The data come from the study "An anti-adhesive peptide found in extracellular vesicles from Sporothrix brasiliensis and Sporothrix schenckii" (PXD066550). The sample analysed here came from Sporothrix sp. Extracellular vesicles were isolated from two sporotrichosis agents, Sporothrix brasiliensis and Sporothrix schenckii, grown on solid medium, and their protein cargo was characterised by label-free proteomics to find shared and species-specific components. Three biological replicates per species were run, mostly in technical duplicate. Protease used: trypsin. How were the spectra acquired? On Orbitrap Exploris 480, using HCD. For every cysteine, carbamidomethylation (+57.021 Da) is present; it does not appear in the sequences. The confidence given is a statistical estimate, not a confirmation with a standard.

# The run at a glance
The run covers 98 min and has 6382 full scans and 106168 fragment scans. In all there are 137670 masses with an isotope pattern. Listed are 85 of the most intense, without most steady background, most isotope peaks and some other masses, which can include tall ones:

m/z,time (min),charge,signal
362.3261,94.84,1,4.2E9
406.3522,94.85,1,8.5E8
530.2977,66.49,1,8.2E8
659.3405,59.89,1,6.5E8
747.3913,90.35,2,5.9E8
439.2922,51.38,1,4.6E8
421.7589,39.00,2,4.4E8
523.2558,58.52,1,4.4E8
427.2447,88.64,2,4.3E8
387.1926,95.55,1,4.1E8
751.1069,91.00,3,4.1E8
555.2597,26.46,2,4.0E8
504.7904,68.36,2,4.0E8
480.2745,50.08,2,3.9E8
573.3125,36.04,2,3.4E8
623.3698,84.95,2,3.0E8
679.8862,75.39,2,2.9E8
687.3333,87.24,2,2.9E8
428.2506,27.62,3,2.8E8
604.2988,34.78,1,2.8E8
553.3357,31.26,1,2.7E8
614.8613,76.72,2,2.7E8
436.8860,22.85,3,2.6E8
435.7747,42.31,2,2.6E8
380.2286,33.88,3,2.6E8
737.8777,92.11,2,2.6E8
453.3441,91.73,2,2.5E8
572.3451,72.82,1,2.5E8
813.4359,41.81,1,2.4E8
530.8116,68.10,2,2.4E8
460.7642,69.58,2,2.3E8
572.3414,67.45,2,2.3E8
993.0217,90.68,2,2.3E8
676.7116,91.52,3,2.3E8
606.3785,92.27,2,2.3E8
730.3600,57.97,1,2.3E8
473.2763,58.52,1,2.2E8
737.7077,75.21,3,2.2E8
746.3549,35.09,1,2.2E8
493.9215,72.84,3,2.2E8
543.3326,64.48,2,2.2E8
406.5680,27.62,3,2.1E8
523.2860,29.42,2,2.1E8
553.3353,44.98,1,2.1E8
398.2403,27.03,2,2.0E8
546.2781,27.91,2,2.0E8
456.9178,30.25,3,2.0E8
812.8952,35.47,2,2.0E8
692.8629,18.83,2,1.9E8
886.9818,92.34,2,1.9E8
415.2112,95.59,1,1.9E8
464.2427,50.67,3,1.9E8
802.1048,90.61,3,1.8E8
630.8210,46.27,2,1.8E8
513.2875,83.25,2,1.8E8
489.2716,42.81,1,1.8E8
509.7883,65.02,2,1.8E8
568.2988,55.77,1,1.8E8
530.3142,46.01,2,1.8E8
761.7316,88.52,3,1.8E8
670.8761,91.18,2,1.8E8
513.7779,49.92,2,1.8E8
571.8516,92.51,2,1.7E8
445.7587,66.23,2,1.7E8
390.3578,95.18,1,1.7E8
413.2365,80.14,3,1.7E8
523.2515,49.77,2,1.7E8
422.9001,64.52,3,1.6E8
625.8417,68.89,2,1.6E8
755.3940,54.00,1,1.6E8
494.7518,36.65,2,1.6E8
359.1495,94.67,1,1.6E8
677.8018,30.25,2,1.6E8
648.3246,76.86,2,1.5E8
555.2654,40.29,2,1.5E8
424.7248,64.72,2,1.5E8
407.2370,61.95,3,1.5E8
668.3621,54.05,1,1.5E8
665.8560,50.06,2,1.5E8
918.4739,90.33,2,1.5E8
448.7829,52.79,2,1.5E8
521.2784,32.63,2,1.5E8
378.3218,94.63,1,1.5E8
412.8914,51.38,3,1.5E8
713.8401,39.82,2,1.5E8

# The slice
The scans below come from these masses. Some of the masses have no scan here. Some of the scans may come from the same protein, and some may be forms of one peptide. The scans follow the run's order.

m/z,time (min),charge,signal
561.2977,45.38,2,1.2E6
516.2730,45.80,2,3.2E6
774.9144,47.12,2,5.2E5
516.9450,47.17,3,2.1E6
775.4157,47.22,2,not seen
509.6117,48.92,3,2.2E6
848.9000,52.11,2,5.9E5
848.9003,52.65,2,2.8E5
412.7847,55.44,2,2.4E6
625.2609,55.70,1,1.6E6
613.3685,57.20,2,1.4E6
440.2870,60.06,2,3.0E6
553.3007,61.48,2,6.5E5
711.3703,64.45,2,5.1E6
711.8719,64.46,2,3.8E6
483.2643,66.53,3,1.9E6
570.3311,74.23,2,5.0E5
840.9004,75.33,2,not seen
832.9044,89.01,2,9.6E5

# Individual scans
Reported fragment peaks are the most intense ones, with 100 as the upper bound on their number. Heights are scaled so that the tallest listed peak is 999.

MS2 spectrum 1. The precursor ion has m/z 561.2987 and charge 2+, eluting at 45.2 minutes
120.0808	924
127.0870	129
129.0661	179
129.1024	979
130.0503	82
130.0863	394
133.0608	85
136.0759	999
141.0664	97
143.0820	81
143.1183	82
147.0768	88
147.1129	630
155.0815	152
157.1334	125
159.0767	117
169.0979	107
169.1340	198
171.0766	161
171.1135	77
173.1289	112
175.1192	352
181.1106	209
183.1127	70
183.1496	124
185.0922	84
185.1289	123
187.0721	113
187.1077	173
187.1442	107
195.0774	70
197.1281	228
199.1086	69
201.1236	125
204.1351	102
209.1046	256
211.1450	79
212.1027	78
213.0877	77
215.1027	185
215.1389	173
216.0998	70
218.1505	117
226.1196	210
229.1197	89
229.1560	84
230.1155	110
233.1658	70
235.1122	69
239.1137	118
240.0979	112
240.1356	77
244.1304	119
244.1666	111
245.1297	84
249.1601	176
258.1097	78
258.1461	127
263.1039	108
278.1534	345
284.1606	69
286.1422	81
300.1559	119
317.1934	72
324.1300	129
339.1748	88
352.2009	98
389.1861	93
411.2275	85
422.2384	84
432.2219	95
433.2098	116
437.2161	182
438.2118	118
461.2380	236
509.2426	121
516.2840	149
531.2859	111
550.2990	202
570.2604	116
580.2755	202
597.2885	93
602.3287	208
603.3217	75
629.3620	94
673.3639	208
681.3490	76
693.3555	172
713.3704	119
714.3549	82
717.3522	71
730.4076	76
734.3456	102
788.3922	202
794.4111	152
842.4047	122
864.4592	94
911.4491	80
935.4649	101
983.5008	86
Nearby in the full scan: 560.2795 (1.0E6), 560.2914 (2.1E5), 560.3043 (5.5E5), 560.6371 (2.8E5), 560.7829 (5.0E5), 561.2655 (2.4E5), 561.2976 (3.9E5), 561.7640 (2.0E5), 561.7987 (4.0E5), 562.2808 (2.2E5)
Labelled peaks: {"129.1024": "y1-H2O", "130.0863": "y1-NH3", "147.1129": "y1", "187.1077": "a2", "204.1351": "y2", "215.1027": "b2", "411.2275": "b4-H2O", "509.2426": "y5", "580.2755": "y6", "629.3620": "y7-CH4SO", "693.3555": "y7", "730.4076": "y8-CH4SO", "794.4111": "y8"}
Interpretation: VDLTLAASM[+15.9949]GK
Confidence: strong, 90%
From: ATP-dependent RNA helicase (HAS1, A0ABP0B5S3, Sporothrix eucalyptigena)
Probable co-eluting peptide: HADLIYEMK/2 at m/z 560.28, with b2 209.1046, y2 278.1534, b3 324.1300, b4 437.2161, b5 550.2990, y4 570.2604, b7 842.4047, y7 911.4491

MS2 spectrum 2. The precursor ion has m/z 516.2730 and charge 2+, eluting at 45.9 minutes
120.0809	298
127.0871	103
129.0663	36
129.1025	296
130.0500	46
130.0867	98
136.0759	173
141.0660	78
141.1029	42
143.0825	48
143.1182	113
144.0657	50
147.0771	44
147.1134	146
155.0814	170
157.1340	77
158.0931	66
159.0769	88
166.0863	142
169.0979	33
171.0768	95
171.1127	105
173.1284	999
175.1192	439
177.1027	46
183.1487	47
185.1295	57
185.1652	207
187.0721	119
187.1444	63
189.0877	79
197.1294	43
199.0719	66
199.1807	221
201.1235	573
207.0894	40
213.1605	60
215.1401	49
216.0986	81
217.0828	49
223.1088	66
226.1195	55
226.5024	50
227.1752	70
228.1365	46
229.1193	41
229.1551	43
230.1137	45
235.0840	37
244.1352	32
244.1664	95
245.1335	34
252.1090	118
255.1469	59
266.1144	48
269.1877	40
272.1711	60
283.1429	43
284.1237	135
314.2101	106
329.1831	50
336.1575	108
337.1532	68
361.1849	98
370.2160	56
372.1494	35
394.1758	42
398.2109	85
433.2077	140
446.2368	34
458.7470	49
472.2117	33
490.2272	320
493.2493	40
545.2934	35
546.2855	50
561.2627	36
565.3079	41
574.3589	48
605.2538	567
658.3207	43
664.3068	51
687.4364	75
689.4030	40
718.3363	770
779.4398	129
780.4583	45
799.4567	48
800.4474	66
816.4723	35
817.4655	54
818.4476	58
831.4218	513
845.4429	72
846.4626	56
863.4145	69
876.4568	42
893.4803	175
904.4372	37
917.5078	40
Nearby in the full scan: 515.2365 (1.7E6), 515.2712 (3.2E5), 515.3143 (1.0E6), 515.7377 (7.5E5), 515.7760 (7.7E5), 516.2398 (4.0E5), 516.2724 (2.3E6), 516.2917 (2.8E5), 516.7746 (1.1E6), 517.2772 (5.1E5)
Labelled peaks: {"158.0931": "y1-NH3", "159.0769": "int AD-CO", "173.1284": "a2", "175.1192": "y1", "187.0721": "int AD", "199.1807": "int LI-CO", "201.1235": "b2", "227.1752": "int LI", "229.1193": "int ID", "314.2101": "b3", "361.1849": "y3", "472.2117": "y4-H2O", "490.2272": "y4", "605.2538": "y5", "718.3363": "y6", "831.4218": "y7"}
Interpretation: SLIIDEADR
Confidence: very strong, 99%
From: ATP-dependent RNA helicase (HAS1, A0ABP0B5S3, Sporothrix eucalyptigena)

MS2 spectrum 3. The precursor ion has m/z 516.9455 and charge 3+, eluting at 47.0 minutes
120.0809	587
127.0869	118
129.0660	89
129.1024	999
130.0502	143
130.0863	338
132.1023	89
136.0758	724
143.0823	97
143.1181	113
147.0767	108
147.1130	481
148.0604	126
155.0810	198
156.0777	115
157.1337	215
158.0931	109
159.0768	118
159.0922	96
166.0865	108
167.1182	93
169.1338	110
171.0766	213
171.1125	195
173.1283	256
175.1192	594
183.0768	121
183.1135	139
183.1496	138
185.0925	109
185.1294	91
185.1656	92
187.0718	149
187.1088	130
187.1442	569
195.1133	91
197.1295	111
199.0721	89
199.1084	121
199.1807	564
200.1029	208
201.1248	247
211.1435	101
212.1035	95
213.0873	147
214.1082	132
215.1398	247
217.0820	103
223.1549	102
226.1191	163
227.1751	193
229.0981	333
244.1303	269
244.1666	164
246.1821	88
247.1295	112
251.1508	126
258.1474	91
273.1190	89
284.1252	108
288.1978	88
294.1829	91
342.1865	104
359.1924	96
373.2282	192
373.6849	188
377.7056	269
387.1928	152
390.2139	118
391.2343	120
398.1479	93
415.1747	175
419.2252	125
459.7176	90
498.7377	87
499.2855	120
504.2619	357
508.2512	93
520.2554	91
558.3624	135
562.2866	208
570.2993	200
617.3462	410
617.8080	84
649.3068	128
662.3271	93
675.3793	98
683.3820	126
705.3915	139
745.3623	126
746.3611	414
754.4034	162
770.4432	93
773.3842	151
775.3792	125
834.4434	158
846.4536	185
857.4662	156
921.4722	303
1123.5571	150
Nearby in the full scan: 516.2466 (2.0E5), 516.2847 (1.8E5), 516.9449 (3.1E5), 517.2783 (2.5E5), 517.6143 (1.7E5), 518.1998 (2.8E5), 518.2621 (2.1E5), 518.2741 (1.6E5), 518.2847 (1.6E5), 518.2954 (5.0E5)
Labelled peaks: {"129.1024": "y1-H2O", "130.0863": "y1-NH3", "136.0758": "imm(Y)", "147.1130": "y1", "199.1807": "a2", "201.1248": "y2-NH3", "227.1751": "b2", "562.2866": "y9++", "570.2993": "y5", "617.8080": "y10-NH3++", "683.3820": "y6", "846.4536": "y7", "1123.5571": "y9"}
Interpretation: LLAQNYYLHQSAK
Confidence: very strong, 99%
From: ATP-dependent RNA helicase (HAS1, A0ABP0B5S3, Sporothrix eucalyptigena)

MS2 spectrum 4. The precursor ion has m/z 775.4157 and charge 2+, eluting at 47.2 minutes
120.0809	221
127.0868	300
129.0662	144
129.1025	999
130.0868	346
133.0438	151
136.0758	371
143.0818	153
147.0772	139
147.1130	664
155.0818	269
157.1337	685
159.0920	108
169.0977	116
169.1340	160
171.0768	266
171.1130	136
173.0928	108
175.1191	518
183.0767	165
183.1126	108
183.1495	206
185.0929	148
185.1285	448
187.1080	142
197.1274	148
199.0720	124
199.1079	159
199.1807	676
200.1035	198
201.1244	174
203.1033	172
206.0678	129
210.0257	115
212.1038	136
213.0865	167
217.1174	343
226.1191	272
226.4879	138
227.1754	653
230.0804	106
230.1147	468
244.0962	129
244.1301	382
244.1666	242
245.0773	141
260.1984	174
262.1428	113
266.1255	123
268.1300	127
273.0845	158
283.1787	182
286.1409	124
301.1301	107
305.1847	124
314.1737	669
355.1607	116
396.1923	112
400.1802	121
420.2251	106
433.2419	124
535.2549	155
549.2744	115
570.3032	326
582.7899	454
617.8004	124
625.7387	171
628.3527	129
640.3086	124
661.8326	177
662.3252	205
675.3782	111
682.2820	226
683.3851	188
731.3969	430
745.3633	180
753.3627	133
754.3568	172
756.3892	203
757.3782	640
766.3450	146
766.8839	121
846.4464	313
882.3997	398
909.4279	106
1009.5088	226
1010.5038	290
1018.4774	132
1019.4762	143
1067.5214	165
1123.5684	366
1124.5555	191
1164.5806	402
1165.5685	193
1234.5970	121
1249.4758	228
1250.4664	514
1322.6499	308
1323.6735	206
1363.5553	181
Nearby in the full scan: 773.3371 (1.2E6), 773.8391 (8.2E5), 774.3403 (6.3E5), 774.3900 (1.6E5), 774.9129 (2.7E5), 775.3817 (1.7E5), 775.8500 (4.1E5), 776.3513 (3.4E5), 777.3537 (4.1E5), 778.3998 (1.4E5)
Labelled peaks: {"129.1025": "y1-H2O", "130.0868": "y1-NH3", "136.0758": "imm(Y)", "147.1130": "y1", "199.1807": "a2", "201.1244": "y2-NH3", "227.1754": "b2", "305.1847": "y3", "433.2419": "y4", "570.3032": "y5", "617.8004": "y10-NH3++", "661.8326": "y11++", "683.3851": "y6", "846.4464": "y7", "1009.5088": "y8", "1010.5038": "y8 isotope", "1123.5684": "y9", "1234.5970": "y10-NH3", "1322.6499": "y11"}
Interpretation: LLAQNYYLHQSAK via the M+1 peak
Confidence: very strong, 99%
From: ATP-dependent RNA helicase (HAS1, A0ABP0B5S3, Sporothrix eucalyptigena)

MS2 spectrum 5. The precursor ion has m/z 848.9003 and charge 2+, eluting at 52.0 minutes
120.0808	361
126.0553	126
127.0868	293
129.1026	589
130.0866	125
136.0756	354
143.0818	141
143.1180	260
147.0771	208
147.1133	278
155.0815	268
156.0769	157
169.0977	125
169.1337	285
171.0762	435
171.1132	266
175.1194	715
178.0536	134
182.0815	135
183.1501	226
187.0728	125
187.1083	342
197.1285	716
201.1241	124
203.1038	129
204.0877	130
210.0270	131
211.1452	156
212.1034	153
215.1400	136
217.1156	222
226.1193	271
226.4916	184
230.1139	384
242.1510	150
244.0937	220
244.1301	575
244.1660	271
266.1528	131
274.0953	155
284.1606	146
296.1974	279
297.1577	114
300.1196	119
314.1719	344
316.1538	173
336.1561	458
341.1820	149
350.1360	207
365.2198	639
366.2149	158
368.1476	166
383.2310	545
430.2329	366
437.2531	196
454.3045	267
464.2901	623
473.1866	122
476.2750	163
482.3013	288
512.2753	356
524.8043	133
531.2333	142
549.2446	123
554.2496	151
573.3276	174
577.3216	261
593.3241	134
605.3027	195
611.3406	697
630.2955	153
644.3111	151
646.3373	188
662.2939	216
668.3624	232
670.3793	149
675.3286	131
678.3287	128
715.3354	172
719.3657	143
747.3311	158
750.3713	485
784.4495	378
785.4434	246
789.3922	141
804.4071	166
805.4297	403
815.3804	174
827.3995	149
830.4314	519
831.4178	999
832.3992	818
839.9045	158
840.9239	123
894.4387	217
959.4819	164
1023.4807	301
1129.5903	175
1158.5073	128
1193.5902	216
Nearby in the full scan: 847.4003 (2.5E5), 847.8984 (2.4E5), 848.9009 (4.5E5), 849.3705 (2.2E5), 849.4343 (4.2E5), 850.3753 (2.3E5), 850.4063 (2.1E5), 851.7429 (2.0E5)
Labelled peaks: {"143.1180": "a2", "171.1132": "b2", "175.1194": "y1", "242.1510": "b3", "894.4387": "y7", "959.4819": "y8-CH4SO", "1023.4807": "y8", "1129.5903": "y10-CH4SO", "1193.5902": "y10"}
Interpretation: GLADM[+15.9949]GLETM[+15.9949]TEIQR
Confidence: strong, 90%
From: ATP-dependent RNA helicase (HAS1, A0ABP0B5S3, Sporothrix eucalyptigena)

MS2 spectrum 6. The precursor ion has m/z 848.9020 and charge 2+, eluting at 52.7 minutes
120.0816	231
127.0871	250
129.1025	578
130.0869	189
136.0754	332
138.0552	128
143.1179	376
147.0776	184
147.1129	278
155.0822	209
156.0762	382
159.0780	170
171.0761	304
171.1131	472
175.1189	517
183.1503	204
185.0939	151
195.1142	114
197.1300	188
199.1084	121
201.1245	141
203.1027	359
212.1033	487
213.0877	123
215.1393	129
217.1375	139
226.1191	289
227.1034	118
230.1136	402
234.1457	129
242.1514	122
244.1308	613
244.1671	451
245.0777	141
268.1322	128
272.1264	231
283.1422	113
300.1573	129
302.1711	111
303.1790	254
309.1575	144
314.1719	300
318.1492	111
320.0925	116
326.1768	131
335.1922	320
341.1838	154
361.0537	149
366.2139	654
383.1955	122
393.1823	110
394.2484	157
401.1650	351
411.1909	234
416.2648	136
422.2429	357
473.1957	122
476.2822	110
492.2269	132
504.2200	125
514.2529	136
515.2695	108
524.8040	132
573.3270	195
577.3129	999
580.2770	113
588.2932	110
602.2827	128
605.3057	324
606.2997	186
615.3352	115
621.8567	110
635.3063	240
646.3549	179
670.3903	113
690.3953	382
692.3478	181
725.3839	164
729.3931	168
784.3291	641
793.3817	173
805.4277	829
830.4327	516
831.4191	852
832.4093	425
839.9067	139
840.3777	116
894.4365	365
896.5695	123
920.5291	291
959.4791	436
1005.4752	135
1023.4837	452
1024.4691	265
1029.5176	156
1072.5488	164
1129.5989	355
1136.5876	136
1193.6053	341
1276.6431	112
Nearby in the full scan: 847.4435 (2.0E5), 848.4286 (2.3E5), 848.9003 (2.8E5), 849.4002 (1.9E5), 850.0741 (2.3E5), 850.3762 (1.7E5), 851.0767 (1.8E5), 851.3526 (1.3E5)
The same precursor as scan 5. The peaks in common include that scan's b2, b3, y1, y7, y8 and y10.
Labelled peaks: {"143.1179": "a2", "171.1131": "b2", "175.1189": "y1", "242.1514": "b3", "303.1790": "y2", "416.2648": "y3", "504.2200": "b5", "588.2932": "y10-H2O++", "646.3549": "y5", "729.3931": "y6-CH4SO", "793.3817": "y6", "839.9067": "precursor-H2O++", "840.3777": "precursor-NH3++", "894.4365": "y7", "959.4791": "y8-CH4SO", "1005.4752": "y8-H2O", "1023.4837": "y8", "1193.6053": "y10"}
Interpretation: GLADM[+15.9949]GLETM[+15.9949]TEIQR
Confidence: very strong, 99%
From: ATP-dependent RNA helicase (HAS1, A0ABP0B5S3, Sporothrix eucalyptigena)

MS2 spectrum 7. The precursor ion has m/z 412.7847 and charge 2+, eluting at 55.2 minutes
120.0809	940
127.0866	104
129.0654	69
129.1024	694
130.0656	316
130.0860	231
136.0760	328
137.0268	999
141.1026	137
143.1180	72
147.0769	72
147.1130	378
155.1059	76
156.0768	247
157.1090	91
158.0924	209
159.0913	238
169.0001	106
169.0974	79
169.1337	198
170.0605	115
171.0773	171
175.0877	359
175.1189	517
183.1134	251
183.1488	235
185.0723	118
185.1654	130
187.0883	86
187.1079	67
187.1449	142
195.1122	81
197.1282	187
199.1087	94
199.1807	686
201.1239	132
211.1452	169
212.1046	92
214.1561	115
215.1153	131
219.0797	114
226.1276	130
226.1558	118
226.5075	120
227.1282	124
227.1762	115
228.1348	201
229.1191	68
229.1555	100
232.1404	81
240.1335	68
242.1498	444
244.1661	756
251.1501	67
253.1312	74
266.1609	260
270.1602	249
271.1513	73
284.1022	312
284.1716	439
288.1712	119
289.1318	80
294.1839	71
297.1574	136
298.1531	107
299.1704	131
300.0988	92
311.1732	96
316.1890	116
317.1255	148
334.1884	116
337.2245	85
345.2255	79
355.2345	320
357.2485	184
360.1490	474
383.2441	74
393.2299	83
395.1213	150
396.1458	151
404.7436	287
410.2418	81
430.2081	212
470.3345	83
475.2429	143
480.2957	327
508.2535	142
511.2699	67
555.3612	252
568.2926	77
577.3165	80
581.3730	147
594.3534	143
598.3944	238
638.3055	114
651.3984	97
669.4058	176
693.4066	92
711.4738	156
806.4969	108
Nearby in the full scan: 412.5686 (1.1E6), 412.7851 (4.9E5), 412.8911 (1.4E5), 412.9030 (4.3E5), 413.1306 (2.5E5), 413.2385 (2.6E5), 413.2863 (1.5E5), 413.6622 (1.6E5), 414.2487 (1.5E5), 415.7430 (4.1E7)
Labelled peaks: {"129.1024": "y1-H2O", "130.0860": "y1-NH3", "147.1130": "y1", "199.1807": "a2", "226.1558": "y2-H2O", "227.1762": "b2", "244.1661": "y2", "337.2245": "b3-H2O", "355.2345": "b3", "357.2485": "y3", "470.3345": "y4", "598.3944": "y5", "711.4738": "y6"}
Interpretation: IIQILPK
Confidence: very strong, 99%
From: ATP-dependent RNA helicase (HAS1, A0ABP0B5S3, Sporothrix eucalyptigena)

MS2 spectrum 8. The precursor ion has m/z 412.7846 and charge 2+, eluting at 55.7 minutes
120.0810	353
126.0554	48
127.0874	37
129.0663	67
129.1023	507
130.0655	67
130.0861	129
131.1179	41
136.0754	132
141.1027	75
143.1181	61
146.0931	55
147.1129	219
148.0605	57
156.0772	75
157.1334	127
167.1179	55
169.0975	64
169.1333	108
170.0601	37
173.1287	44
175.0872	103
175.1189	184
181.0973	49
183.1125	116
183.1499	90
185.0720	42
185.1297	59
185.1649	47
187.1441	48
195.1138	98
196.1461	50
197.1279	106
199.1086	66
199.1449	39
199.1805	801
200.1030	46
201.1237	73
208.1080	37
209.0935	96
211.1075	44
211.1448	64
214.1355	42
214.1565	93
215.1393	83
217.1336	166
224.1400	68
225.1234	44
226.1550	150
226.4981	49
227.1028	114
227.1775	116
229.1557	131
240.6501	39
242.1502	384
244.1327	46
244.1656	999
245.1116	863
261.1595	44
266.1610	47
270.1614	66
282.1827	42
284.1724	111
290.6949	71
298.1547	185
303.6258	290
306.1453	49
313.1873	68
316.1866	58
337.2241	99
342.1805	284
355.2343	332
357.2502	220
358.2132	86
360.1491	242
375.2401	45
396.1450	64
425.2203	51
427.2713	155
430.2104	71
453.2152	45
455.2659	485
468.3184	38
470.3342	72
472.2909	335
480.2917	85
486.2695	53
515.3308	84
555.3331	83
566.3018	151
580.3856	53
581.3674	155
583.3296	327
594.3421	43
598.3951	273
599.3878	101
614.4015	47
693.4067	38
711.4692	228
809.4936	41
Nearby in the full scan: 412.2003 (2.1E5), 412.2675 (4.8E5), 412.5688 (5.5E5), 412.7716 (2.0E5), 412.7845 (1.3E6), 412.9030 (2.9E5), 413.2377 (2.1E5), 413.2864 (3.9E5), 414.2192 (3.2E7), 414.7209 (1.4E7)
Same precursor as scan 7. Recurring here: that scan's b2, b3, y1, y2, y3, y4 and y5.
Labelled peaks: {"129.1023": "y1-H2O", "130.0861": "y1-NH3", "147.1129": "y1", "199.1805": "a2", "226.1550": "y2-H2O", "227.1775": "b2", "244.1656": "y2", "337.2241": "b3-H2O", "355.2343": "b3", "357.2502": "y3", "468.3184": "b4", "470.3342": "y4", "581.3674": "y5-NH3", "598.3951": "y5"}
Interpretation: IIQILPK
Confidence: very strong, 99%
From: ATP-dependent RNA helicase (HAS1, A0ABP0B5S3, Sporothrix eucalyptigena)

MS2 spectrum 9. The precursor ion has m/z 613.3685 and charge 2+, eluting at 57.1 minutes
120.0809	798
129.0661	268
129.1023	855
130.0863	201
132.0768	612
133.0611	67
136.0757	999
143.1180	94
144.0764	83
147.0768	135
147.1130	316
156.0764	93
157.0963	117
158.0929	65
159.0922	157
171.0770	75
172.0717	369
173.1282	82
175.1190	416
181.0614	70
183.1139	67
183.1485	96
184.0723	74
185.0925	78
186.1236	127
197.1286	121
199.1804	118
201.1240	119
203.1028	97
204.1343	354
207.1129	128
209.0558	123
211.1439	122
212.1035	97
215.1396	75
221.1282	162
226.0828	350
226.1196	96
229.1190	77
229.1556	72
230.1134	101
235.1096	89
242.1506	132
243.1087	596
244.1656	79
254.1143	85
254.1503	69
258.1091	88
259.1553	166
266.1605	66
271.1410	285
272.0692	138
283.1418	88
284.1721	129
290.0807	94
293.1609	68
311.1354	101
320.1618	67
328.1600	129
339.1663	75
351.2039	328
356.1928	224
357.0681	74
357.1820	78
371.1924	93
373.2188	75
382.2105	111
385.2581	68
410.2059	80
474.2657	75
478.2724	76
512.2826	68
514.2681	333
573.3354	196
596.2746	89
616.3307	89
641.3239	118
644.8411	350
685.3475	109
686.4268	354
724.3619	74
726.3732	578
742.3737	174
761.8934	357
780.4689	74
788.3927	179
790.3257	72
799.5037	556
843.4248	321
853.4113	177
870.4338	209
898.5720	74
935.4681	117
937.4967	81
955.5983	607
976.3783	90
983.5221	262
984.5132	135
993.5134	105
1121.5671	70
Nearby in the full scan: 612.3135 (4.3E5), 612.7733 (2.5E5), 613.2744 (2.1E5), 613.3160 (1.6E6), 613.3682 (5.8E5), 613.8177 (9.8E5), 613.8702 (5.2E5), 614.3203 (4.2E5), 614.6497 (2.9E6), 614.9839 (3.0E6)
Labelled peaks: {"144.0764": "a2", "158.0929": "y1-NH3", "172.0717": "b2", "175.1190": "y1", "254.1143": "b3-NH3", "271.1410": "b3", "311.1354": "b4-NH3", "328.1600": "b4", "356.1928": "y3-NH3", "373.2188": "y3", "410.2059": "b5-NH3", "474.2657": "y4", "573.3354": "y5", "686.4268": "y6", "799.5037": "y7", "898.5720": "y8", "955.5983": "y9"}
Interpretation: NGVGVIIVTPTR
Confidence: very strong, 99%
From: ATP-dependent RNA helicase (HAS1, A0ABP0B5S3, Sporothrix eucalyptigena)

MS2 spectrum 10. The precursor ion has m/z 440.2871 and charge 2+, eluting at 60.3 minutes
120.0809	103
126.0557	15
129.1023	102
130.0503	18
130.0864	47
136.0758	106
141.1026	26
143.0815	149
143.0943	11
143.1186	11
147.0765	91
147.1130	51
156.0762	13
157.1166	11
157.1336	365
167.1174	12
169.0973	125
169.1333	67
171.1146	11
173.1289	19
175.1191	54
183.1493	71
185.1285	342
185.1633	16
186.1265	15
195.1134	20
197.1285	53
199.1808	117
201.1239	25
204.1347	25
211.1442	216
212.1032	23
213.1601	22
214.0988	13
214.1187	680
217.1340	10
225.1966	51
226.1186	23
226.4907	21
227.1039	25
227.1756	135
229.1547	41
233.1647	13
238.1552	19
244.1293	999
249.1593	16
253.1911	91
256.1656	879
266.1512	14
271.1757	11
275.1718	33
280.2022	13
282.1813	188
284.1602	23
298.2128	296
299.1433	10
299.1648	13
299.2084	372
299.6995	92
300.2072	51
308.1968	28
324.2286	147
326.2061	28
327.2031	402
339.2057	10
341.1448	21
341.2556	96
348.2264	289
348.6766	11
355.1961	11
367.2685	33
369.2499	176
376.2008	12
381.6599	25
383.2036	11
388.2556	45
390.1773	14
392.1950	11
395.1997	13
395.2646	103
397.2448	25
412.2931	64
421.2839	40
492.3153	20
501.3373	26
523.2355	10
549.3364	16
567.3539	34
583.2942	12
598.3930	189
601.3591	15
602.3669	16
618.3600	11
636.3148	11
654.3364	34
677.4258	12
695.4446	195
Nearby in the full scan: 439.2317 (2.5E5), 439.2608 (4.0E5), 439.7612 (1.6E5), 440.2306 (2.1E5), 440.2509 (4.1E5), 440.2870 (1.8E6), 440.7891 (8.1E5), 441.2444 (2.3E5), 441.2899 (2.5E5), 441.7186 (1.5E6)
Labelled peaks: {"129.1023": "y1-H2O", "130.0864": "y1-NH3", "147.1130": "y1", "157.1336": "a2", "167.1174": "b2-H2O", "185.1285": "b2", "204.1347": "y2", "275.1718": "y3", "282.1813": "b3", "298.2128": "int LLA", "299.6995": "y6++", "308.1968": "int LPP", "324.2286": "int PLL", "348.2264": "y7++", "388.2556": "y4", "395.2646": "int PLLA", "421.2839": "int LPPL", "492.3153": "b5", "501.3373": "y5", "549.3364": "int PPLLAG", "598.3930": "y6", "695.4446": "y7"}
Interpretation: ALPPLLAGK
Confidence: very strong, 99%
From: ATP-dependent RNA helicase (HAS1, A0ABP0B5S3, Sporothrix eucalyptigena)

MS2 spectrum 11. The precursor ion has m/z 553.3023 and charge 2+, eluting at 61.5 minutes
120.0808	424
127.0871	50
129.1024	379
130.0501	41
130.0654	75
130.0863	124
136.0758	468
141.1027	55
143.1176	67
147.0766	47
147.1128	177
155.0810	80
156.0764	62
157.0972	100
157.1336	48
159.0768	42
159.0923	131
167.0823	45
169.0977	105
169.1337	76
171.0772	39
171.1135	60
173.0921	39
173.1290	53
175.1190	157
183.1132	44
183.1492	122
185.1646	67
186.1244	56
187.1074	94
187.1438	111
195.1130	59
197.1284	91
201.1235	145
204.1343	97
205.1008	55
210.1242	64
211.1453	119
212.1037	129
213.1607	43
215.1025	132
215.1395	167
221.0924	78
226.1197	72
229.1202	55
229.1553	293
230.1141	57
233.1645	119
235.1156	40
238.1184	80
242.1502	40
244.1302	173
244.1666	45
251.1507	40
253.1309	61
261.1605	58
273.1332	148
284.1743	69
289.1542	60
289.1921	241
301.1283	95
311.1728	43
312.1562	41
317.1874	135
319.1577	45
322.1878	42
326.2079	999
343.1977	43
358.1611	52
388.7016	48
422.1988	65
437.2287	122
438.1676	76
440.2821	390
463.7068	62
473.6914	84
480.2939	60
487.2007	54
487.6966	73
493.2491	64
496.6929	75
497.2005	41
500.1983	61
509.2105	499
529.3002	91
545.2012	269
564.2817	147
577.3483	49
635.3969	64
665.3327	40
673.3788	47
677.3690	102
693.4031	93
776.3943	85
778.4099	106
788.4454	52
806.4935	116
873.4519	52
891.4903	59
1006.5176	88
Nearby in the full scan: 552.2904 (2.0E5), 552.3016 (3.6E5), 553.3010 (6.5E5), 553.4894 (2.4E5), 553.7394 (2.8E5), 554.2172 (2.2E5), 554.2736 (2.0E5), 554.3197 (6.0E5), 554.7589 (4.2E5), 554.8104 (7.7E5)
Against scan 1, this peptide measures about 15.99 Da lighter. The peaks in common include scan 1's b2, y1 and y2. Moved by the same mass: scan 1's y5 to 493.2491, y6 to 564.2817, y7 to 677.3690, y8 to 778.4099.
Labelled peaks: {"129.1024": "y1-H2O", "130.0863": "y1-NH3", "147.1128": "y1", "186.1244": "y2-H2O", "187.1074": "a2", "204.1343": "y2", "215.1025": "b2", "238.1184": "y5-H2O++", "422.1988": "y4", "493.2491": "y5", "564.2817": "y6", "677.3690": "y7", "778.4099": "y8", "891.4903": "y9", "1006.5176": "y10"}
Interpretation: VDLTLAASMGK
Confidence: strong, 90%
From: ATP-dependent RNA helicase (HAS1, A0ABP0B5S3, Sporothrix eucalyptigena)

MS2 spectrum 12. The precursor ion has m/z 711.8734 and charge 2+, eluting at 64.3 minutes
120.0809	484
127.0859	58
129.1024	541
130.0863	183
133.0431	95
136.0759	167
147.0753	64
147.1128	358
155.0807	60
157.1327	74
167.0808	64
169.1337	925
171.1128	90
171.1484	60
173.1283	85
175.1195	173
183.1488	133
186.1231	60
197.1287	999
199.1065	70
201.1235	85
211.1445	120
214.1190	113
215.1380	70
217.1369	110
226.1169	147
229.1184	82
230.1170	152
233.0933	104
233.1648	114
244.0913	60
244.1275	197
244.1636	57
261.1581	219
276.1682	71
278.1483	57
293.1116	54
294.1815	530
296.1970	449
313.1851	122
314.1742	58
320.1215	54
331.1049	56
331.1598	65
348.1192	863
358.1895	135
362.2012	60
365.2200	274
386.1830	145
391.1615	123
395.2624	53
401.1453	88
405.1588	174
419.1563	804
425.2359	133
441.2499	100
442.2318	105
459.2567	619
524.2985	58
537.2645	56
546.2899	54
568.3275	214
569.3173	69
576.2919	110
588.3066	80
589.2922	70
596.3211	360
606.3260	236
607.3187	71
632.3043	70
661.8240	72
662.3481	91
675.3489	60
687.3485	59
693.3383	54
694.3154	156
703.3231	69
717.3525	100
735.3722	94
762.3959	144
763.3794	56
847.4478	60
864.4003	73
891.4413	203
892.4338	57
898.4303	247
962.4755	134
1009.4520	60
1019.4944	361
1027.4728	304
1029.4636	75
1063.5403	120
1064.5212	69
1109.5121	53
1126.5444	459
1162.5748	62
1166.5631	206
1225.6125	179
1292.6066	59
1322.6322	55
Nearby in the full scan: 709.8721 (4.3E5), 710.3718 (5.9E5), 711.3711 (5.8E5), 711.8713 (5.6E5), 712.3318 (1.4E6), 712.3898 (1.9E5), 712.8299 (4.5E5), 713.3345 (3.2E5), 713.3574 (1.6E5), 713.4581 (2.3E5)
Labelled peaks: {"120.0809": "imm(F)", "129.1024": "y1-H2O", "130.0863": "y1-NH3", "136.0759": "imm(Y)", "147.1128": "y1", "169.1337": "a2", "171.1128": "int PT-CO", "197.1287": "b2", "199.1065": "int PT", "201.1235": "int VE-CO", "229.1184": "int VE", "244.1275": "y2-NH3", "261.1581": "y2", "293.1116": "int EY", "296.1970": "b3", "362.2012": "y3", "395.2624": "b4", "441.2499": "y4-H2O", "442.2318": "y4-NH3", "459.2567": "y4", "588.3066": "y5-H2O", "589.2922": "y5-NH3", "606.3260": "y5", "717.3525": "y6-H2O", "735.3722": "y6", "898.4303": "y7", "1009.4520": "y8-H2O", "1027.4728": "y8", "1109.5121": "y9-NH3", "1126.5444": "y9", "1225.6125": "y10"}
Interpretation: VPVVEYEFPTNK via the M+1 peak
Confidence: very strong, 99%
From: ATP-dependent RNA helicase (HAS1, A0ABP0B5S3, Sporothrix eucalyptigena)

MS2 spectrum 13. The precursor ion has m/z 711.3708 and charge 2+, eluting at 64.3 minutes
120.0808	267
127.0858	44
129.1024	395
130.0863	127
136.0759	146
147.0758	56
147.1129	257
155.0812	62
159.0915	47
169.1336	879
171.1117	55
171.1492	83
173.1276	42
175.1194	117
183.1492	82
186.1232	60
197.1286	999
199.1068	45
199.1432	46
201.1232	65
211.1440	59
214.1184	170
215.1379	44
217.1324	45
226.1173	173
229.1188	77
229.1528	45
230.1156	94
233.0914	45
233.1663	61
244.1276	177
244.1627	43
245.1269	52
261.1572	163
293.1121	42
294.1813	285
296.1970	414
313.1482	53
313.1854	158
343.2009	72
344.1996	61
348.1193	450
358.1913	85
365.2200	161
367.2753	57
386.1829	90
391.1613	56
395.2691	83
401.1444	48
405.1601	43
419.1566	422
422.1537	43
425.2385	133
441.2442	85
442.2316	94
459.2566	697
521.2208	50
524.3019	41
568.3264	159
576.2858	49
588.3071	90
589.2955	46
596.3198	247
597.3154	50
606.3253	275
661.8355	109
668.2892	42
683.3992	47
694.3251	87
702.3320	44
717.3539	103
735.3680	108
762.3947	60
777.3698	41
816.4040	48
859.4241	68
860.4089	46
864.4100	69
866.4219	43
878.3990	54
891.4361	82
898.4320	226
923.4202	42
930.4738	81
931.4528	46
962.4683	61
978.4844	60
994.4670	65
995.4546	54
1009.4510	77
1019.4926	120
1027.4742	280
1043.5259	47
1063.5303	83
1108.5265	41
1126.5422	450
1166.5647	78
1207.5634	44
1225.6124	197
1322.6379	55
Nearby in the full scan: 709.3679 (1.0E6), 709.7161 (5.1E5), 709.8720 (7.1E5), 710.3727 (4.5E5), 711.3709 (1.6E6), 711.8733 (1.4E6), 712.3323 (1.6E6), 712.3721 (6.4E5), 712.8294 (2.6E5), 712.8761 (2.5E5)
Labelled peaks: {"120.0808": "imm(F)", "129.1024": "y1-H2O", "130.0863": "y1-NH3", "136.0759": "imm(Y)", "147.1129": "y1", "169.1336": "a2", "171.1117": "int PT-CO", "171.1492": "int VV-CO", "197.1286": "b2", "199.1068": "int PT", "199.1432": "int VV", "201.1232": "int VE-CO", "217.1324": "int FP-CO", "229.1188": "int VE", "244.1276": "y2-NH3", "245.1269": "int FP", "261.1572": "y2", "293.1121": "int EY", "296.1970": "b3", "313.1482": "int PTN", "395.2691": "b4", "422.1537": "int EYE", "425.2385": "int PVVE", "441.2442": "y4-H2O", "442.2316": "y4-NH3", "459.2566": "y4", "521.2208": "int VEYE", "588.3071": "int PVVEY", "589.2955": "y5-NH3", "606.3253": "y5", "661.8355": "y11++", "717.3539": "y6-H2O", "735.3680": "y6", "898.4320": "y7", "1027.4742": "y8", "1108.5265": "y9-H2O", "1126.5422": "y9", "1225.6124": "y10"}
Interpretation: VPVVEYEFPTNK
Confidence: very strong, 99%
From: ATP-dependent RNA helicase (HAS1, A0ABP0B5S3, Sporothrix eucalyptigena)

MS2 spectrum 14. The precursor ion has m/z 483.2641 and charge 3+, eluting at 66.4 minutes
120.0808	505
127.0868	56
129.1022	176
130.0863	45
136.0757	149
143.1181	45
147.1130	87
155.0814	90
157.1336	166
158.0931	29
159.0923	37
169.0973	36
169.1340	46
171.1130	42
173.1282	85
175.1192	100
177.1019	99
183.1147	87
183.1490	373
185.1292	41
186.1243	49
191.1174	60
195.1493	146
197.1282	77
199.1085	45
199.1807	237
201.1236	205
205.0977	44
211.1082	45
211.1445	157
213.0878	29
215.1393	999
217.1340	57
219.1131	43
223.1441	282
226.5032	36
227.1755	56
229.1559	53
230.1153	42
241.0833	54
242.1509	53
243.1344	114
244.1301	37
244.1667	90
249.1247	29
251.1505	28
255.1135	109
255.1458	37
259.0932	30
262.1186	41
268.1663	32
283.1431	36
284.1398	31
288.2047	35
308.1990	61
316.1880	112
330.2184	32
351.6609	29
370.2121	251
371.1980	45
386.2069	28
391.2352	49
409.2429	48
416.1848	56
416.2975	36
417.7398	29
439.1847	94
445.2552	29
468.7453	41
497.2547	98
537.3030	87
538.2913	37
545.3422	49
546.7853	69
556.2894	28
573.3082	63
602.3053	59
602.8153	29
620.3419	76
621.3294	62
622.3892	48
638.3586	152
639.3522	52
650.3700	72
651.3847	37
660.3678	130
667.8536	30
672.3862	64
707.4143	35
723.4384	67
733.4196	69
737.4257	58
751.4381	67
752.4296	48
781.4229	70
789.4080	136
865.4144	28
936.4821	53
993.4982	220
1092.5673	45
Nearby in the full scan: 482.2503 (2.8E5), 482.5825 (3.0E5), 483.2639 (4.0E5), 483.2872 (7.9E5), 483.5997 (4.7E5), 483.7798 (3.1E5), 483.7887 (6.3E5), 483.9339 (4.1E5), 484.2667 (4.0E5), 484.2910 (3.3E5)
Labelled peaks: {"120.0808": "imm(F)", "129.1022": "y1-H2O", "130.0863": "y1-NH3", "147.1130": "y1", "199.1807": "a2", "227.1755": "b2", "386.2069": "y6-H2O++", "416.2975": "y3", "468.7453": "y7++", "497.2547": "y8++", "545.3422": "y4", "546.7853": "y9++", "602.3053": "y10-H2O++", "660.3678": "y5", "667.8536": "y11++", "789.4080": "y6", "936.4821": "y7", "993.4982": "y8", "1092.5673": "y9"}
Interpretation: ILEVGFEDELRK
Confidence: very strong, 99%
From: ATP-dependent RNA helicase (HAS1, A0ABP0B5S3, Sporothrix eucalyptigena)

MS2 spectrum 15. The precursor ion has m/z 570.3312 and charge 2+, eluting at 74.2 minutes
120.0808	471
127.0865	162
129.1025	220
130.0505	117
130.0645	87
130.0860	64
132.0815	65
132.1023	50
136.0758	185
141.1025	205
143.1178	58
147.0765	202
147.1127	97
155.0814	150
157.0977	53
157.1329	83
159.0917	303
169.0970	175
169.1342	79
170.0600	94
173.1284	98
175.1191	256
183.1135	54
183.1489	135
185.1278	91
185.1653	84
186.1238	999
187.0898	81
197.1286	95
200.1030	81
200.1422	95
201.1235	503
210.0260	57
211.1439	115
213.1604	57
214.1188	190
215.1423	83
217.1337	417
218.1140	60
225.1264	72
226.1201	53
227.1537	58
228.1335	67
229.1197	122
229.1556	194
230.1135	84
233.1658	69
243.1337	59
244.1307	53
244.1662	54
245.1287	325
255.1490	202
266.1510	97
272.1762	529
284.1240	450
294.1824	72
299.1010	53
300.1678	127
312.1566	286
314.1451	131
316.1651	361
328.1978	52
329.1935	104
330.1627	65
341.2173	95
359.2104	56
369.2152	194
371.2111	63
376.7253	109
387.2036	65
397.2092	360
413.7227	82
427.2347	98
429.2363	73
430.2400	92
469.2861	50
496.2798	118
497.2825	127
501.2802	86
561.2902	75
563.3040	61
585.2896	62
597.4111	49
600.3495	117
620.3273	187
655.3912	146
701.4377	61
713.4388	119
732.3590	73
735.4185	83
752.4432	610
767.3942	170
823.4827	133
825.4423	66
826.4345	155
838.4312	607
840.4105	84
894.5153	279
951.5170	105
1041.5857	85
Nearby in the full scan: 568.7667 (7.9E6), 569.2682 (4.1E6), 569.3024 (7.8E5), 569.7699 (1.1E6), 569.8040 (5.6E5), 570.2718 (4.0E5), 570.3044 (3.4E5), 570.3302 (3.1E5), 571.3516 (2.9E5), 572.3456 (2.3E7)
Labelled peaks: {"175.1191": "y1", "200.1030": "b2", "314.1451": "b3", "329.1935": "y3", "427.2347": "b4", "430.2400": "y4", "501.2802": "y5", "600.3495": "y6", "713.4388": "y7"}
Interpretation: [+43.0058]-GVNLLVATPGR
Confidence: weak, 40%
From: ATP-dependent RNA helicase (HAS1, A0ABP0B5S3, Sporothrix eucalyptigena), if the peptide is right

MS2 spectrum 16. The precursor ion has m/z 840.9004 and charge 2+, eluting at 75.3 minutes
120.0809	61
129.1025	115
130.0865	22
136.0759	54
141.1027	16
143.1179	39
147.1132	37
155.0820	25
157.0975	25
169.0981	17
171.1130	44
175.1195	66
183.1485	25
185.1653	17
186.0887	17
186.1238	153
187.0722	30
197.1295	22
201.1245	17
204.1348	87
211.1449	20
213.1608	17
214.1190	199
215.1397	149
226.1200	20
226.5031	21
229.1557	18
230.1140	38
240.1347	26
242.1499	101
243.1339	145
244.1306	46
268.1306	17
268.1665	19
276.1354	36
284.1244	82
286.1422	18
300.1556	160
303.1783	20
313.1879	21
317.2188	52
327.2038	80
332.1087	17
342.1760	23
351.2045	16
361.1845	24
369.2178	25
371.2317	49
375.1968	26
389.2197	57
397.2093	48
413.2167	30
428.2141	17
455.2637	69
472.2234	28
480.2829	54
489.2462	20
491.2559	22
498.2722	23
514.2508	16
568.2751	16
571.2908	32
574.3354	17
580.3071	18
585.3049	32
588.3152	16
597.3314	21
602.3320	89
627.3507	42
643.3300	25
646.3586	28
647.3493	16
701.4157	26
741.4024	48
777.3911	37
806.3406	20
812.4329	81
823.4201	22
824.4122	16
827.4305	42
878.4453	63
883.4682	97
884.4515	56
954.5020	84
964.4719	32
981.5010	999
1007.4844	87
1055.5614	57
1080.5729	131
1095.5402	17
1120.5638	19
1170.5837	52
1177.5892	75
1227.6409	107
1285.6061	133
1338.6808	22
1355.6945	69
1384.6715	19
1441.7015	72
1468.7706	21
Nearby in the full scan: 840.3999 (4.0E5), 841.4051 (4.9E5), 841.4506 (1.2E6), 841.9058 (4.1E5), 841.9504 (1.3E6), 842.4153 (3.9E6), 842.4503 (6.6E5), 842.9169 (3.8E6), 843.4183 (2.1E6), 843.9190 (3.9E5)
Against scan 5, this peptide measures about 16.00 Da lighter. Recurring here: scan 5's b2, b3 and y1. Shifted by that mass: scan 5's y7 to 878.4453, y8 to 1007.4844, y10 to 1177.5892.
Labelled peaks: {"143.1179": "a2", "171.1130": "b2", "175.1195": "y1", "242.1499": "b3", "303.1783": "y2", "646.3586": "y5", "777.3911": "y6", "878.4453": "y7", "1007.4844": "y8", "1120.5638": "y9", "1177.5892": "y10"}
Interpretation: GLADM[+15.9949]GLETMTEIQR
Confidence: strong, 90%
From: ATP-dependent RNA helicase (HAS1, A0ABP0B5S3, Sporothrix eucalyptigena)

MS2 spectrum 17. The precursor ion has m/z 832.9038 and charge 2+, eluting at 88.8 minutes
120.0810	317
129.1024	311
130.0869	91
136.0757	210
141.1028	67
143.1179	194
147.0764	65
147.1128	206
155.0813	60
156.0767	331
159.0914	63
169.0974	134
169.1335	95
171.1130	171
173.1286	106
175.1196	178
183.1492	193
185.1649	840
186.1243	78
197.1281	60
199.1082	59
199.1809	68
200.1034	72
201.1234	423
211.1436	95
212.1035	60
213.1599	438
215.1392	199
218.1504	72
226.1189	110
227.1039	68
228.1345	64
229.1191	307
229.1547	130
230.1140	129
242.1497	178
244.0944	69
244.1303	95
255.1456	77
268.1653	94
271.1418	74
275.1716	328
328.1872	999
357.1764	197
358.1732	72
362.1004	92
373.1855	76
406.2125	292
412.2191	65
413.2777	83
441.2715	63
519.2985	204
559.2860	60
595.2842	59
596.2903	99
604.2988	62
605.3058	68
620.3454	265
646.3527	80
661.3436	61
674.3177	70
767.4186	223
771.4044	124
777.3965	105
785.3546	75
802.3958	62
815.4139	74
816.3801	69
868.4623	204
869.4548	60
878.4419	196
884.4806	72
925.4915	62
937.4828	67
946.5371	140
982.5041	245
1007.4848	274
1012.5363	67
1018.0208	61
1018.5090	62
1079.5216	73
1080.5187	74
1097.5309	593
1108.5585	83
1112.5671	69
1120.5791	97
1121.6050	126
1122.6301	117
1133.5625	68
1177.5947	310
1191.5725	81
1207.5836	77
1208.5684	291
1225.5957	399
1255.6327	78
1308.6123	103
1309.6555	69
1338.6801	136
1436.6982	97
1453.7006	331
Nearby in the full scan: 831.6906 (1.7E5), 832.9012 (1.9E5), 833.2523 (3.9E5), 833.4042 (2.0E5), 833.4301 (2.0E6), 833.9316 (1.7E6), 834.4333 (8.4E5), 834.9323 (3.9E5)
Relative to scan 16, this peptide measures about 15.99 Da lighter. Recurring here: scan 16's b3, y1, y5, y6, y7, y8, y9 and y10.
Labelled peaks: {"143.1179": "a2", "171.1130": "b2", "175.1196": "y1", "242.1497": "b3", "357.1764": "b4", "646.3527": "y5", "777.3965": "y6", "878.4419": "y7", "1007.4848": "y8", "1120.5791": "y9", "1177.5947": "y10", "1308.6123": "y11"}
Interpretation: GLADMGLETMTEIQR
Confidence: strong, 90%
From: ATP-dependent RNA helicase (HAS1, A0ABP0B5S3, Sporothrix eucalyptigena)
Probable co-eluting peptide: VLDLQDNTFTLMGAK/2 at m/z 833.43, with y1 147.1128, b2 213.1599, y2 218.1504, y3 275.1716, b3 328.1872, y4 406.2125, b4 441.2715, y5 519.2985, y6 620.3454, y7 767.4186, y8 868.4623, y9 982.5041, y10 1097.5309, y11 1225.5957, y12 1338.6801, y13 1453.7006

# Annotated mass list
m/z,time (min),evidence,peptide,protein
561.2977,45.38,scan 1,VDLTLAASM[+15.9949]GK,HAS1
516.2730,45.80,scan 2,SLIIDEADR,HAS1
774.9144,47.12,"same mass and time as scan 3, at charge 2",LLAQNYYLHQSAK,HAS1
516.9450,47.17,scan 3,LLAQNYYLHQSAK,HAS1
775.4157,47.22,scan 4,LLAQNYYLHQSAK via the M+1 peak,HAS1
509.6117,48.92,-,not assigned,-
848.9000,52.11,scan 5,GLADM[+15.9949]GLETM[+15.9949]TEIQR,HAS1
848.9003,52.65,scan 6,GLADM[+15.9949]GLETM[+15.9949]TEIQR,HAS1
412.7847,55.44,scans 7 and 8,IIQILPK,HAS1
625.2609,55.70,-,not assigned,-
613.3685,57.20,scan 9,NGVGVIIVTPTR,HAS1
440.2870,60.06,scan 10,ALPPLLAGK,HAS1
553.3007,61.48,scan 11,VDLTLAASMGK,HAS1
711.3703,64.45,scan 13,VPVVEYEFPTNK,HAS1
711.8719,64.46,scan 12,VPVVEYEFPTNK via the M+1 peak,HAS1
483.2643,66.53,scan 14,ILEVGFEDELRK,HAS1
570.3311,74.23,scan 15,[+43.0058]-GVNLLVATPGR (only a guess),"HAS1, if the peptide is right"
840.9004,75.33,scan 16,GLADM[+15.9949]GLETMTEIQR,HAS1
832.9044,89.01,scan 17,GLADMGLETMTEIQR,HAS1

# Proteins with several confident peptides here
- Scans 1, 2, 3, 4, 5, 6, 7, 8, 9, 10, 11, 12, 13, 14, 16 and 17: 9 peptides of ATP-dependent RNA helicase (HAS1, A0ABP0B5S3, Sporothrix eucalyptigena). These scans cover residues 142-156, 158-166, 199-210, 277-304, 496-507, 518-530 and 571-581 of its 613 residues. Scan 15 may belong here too.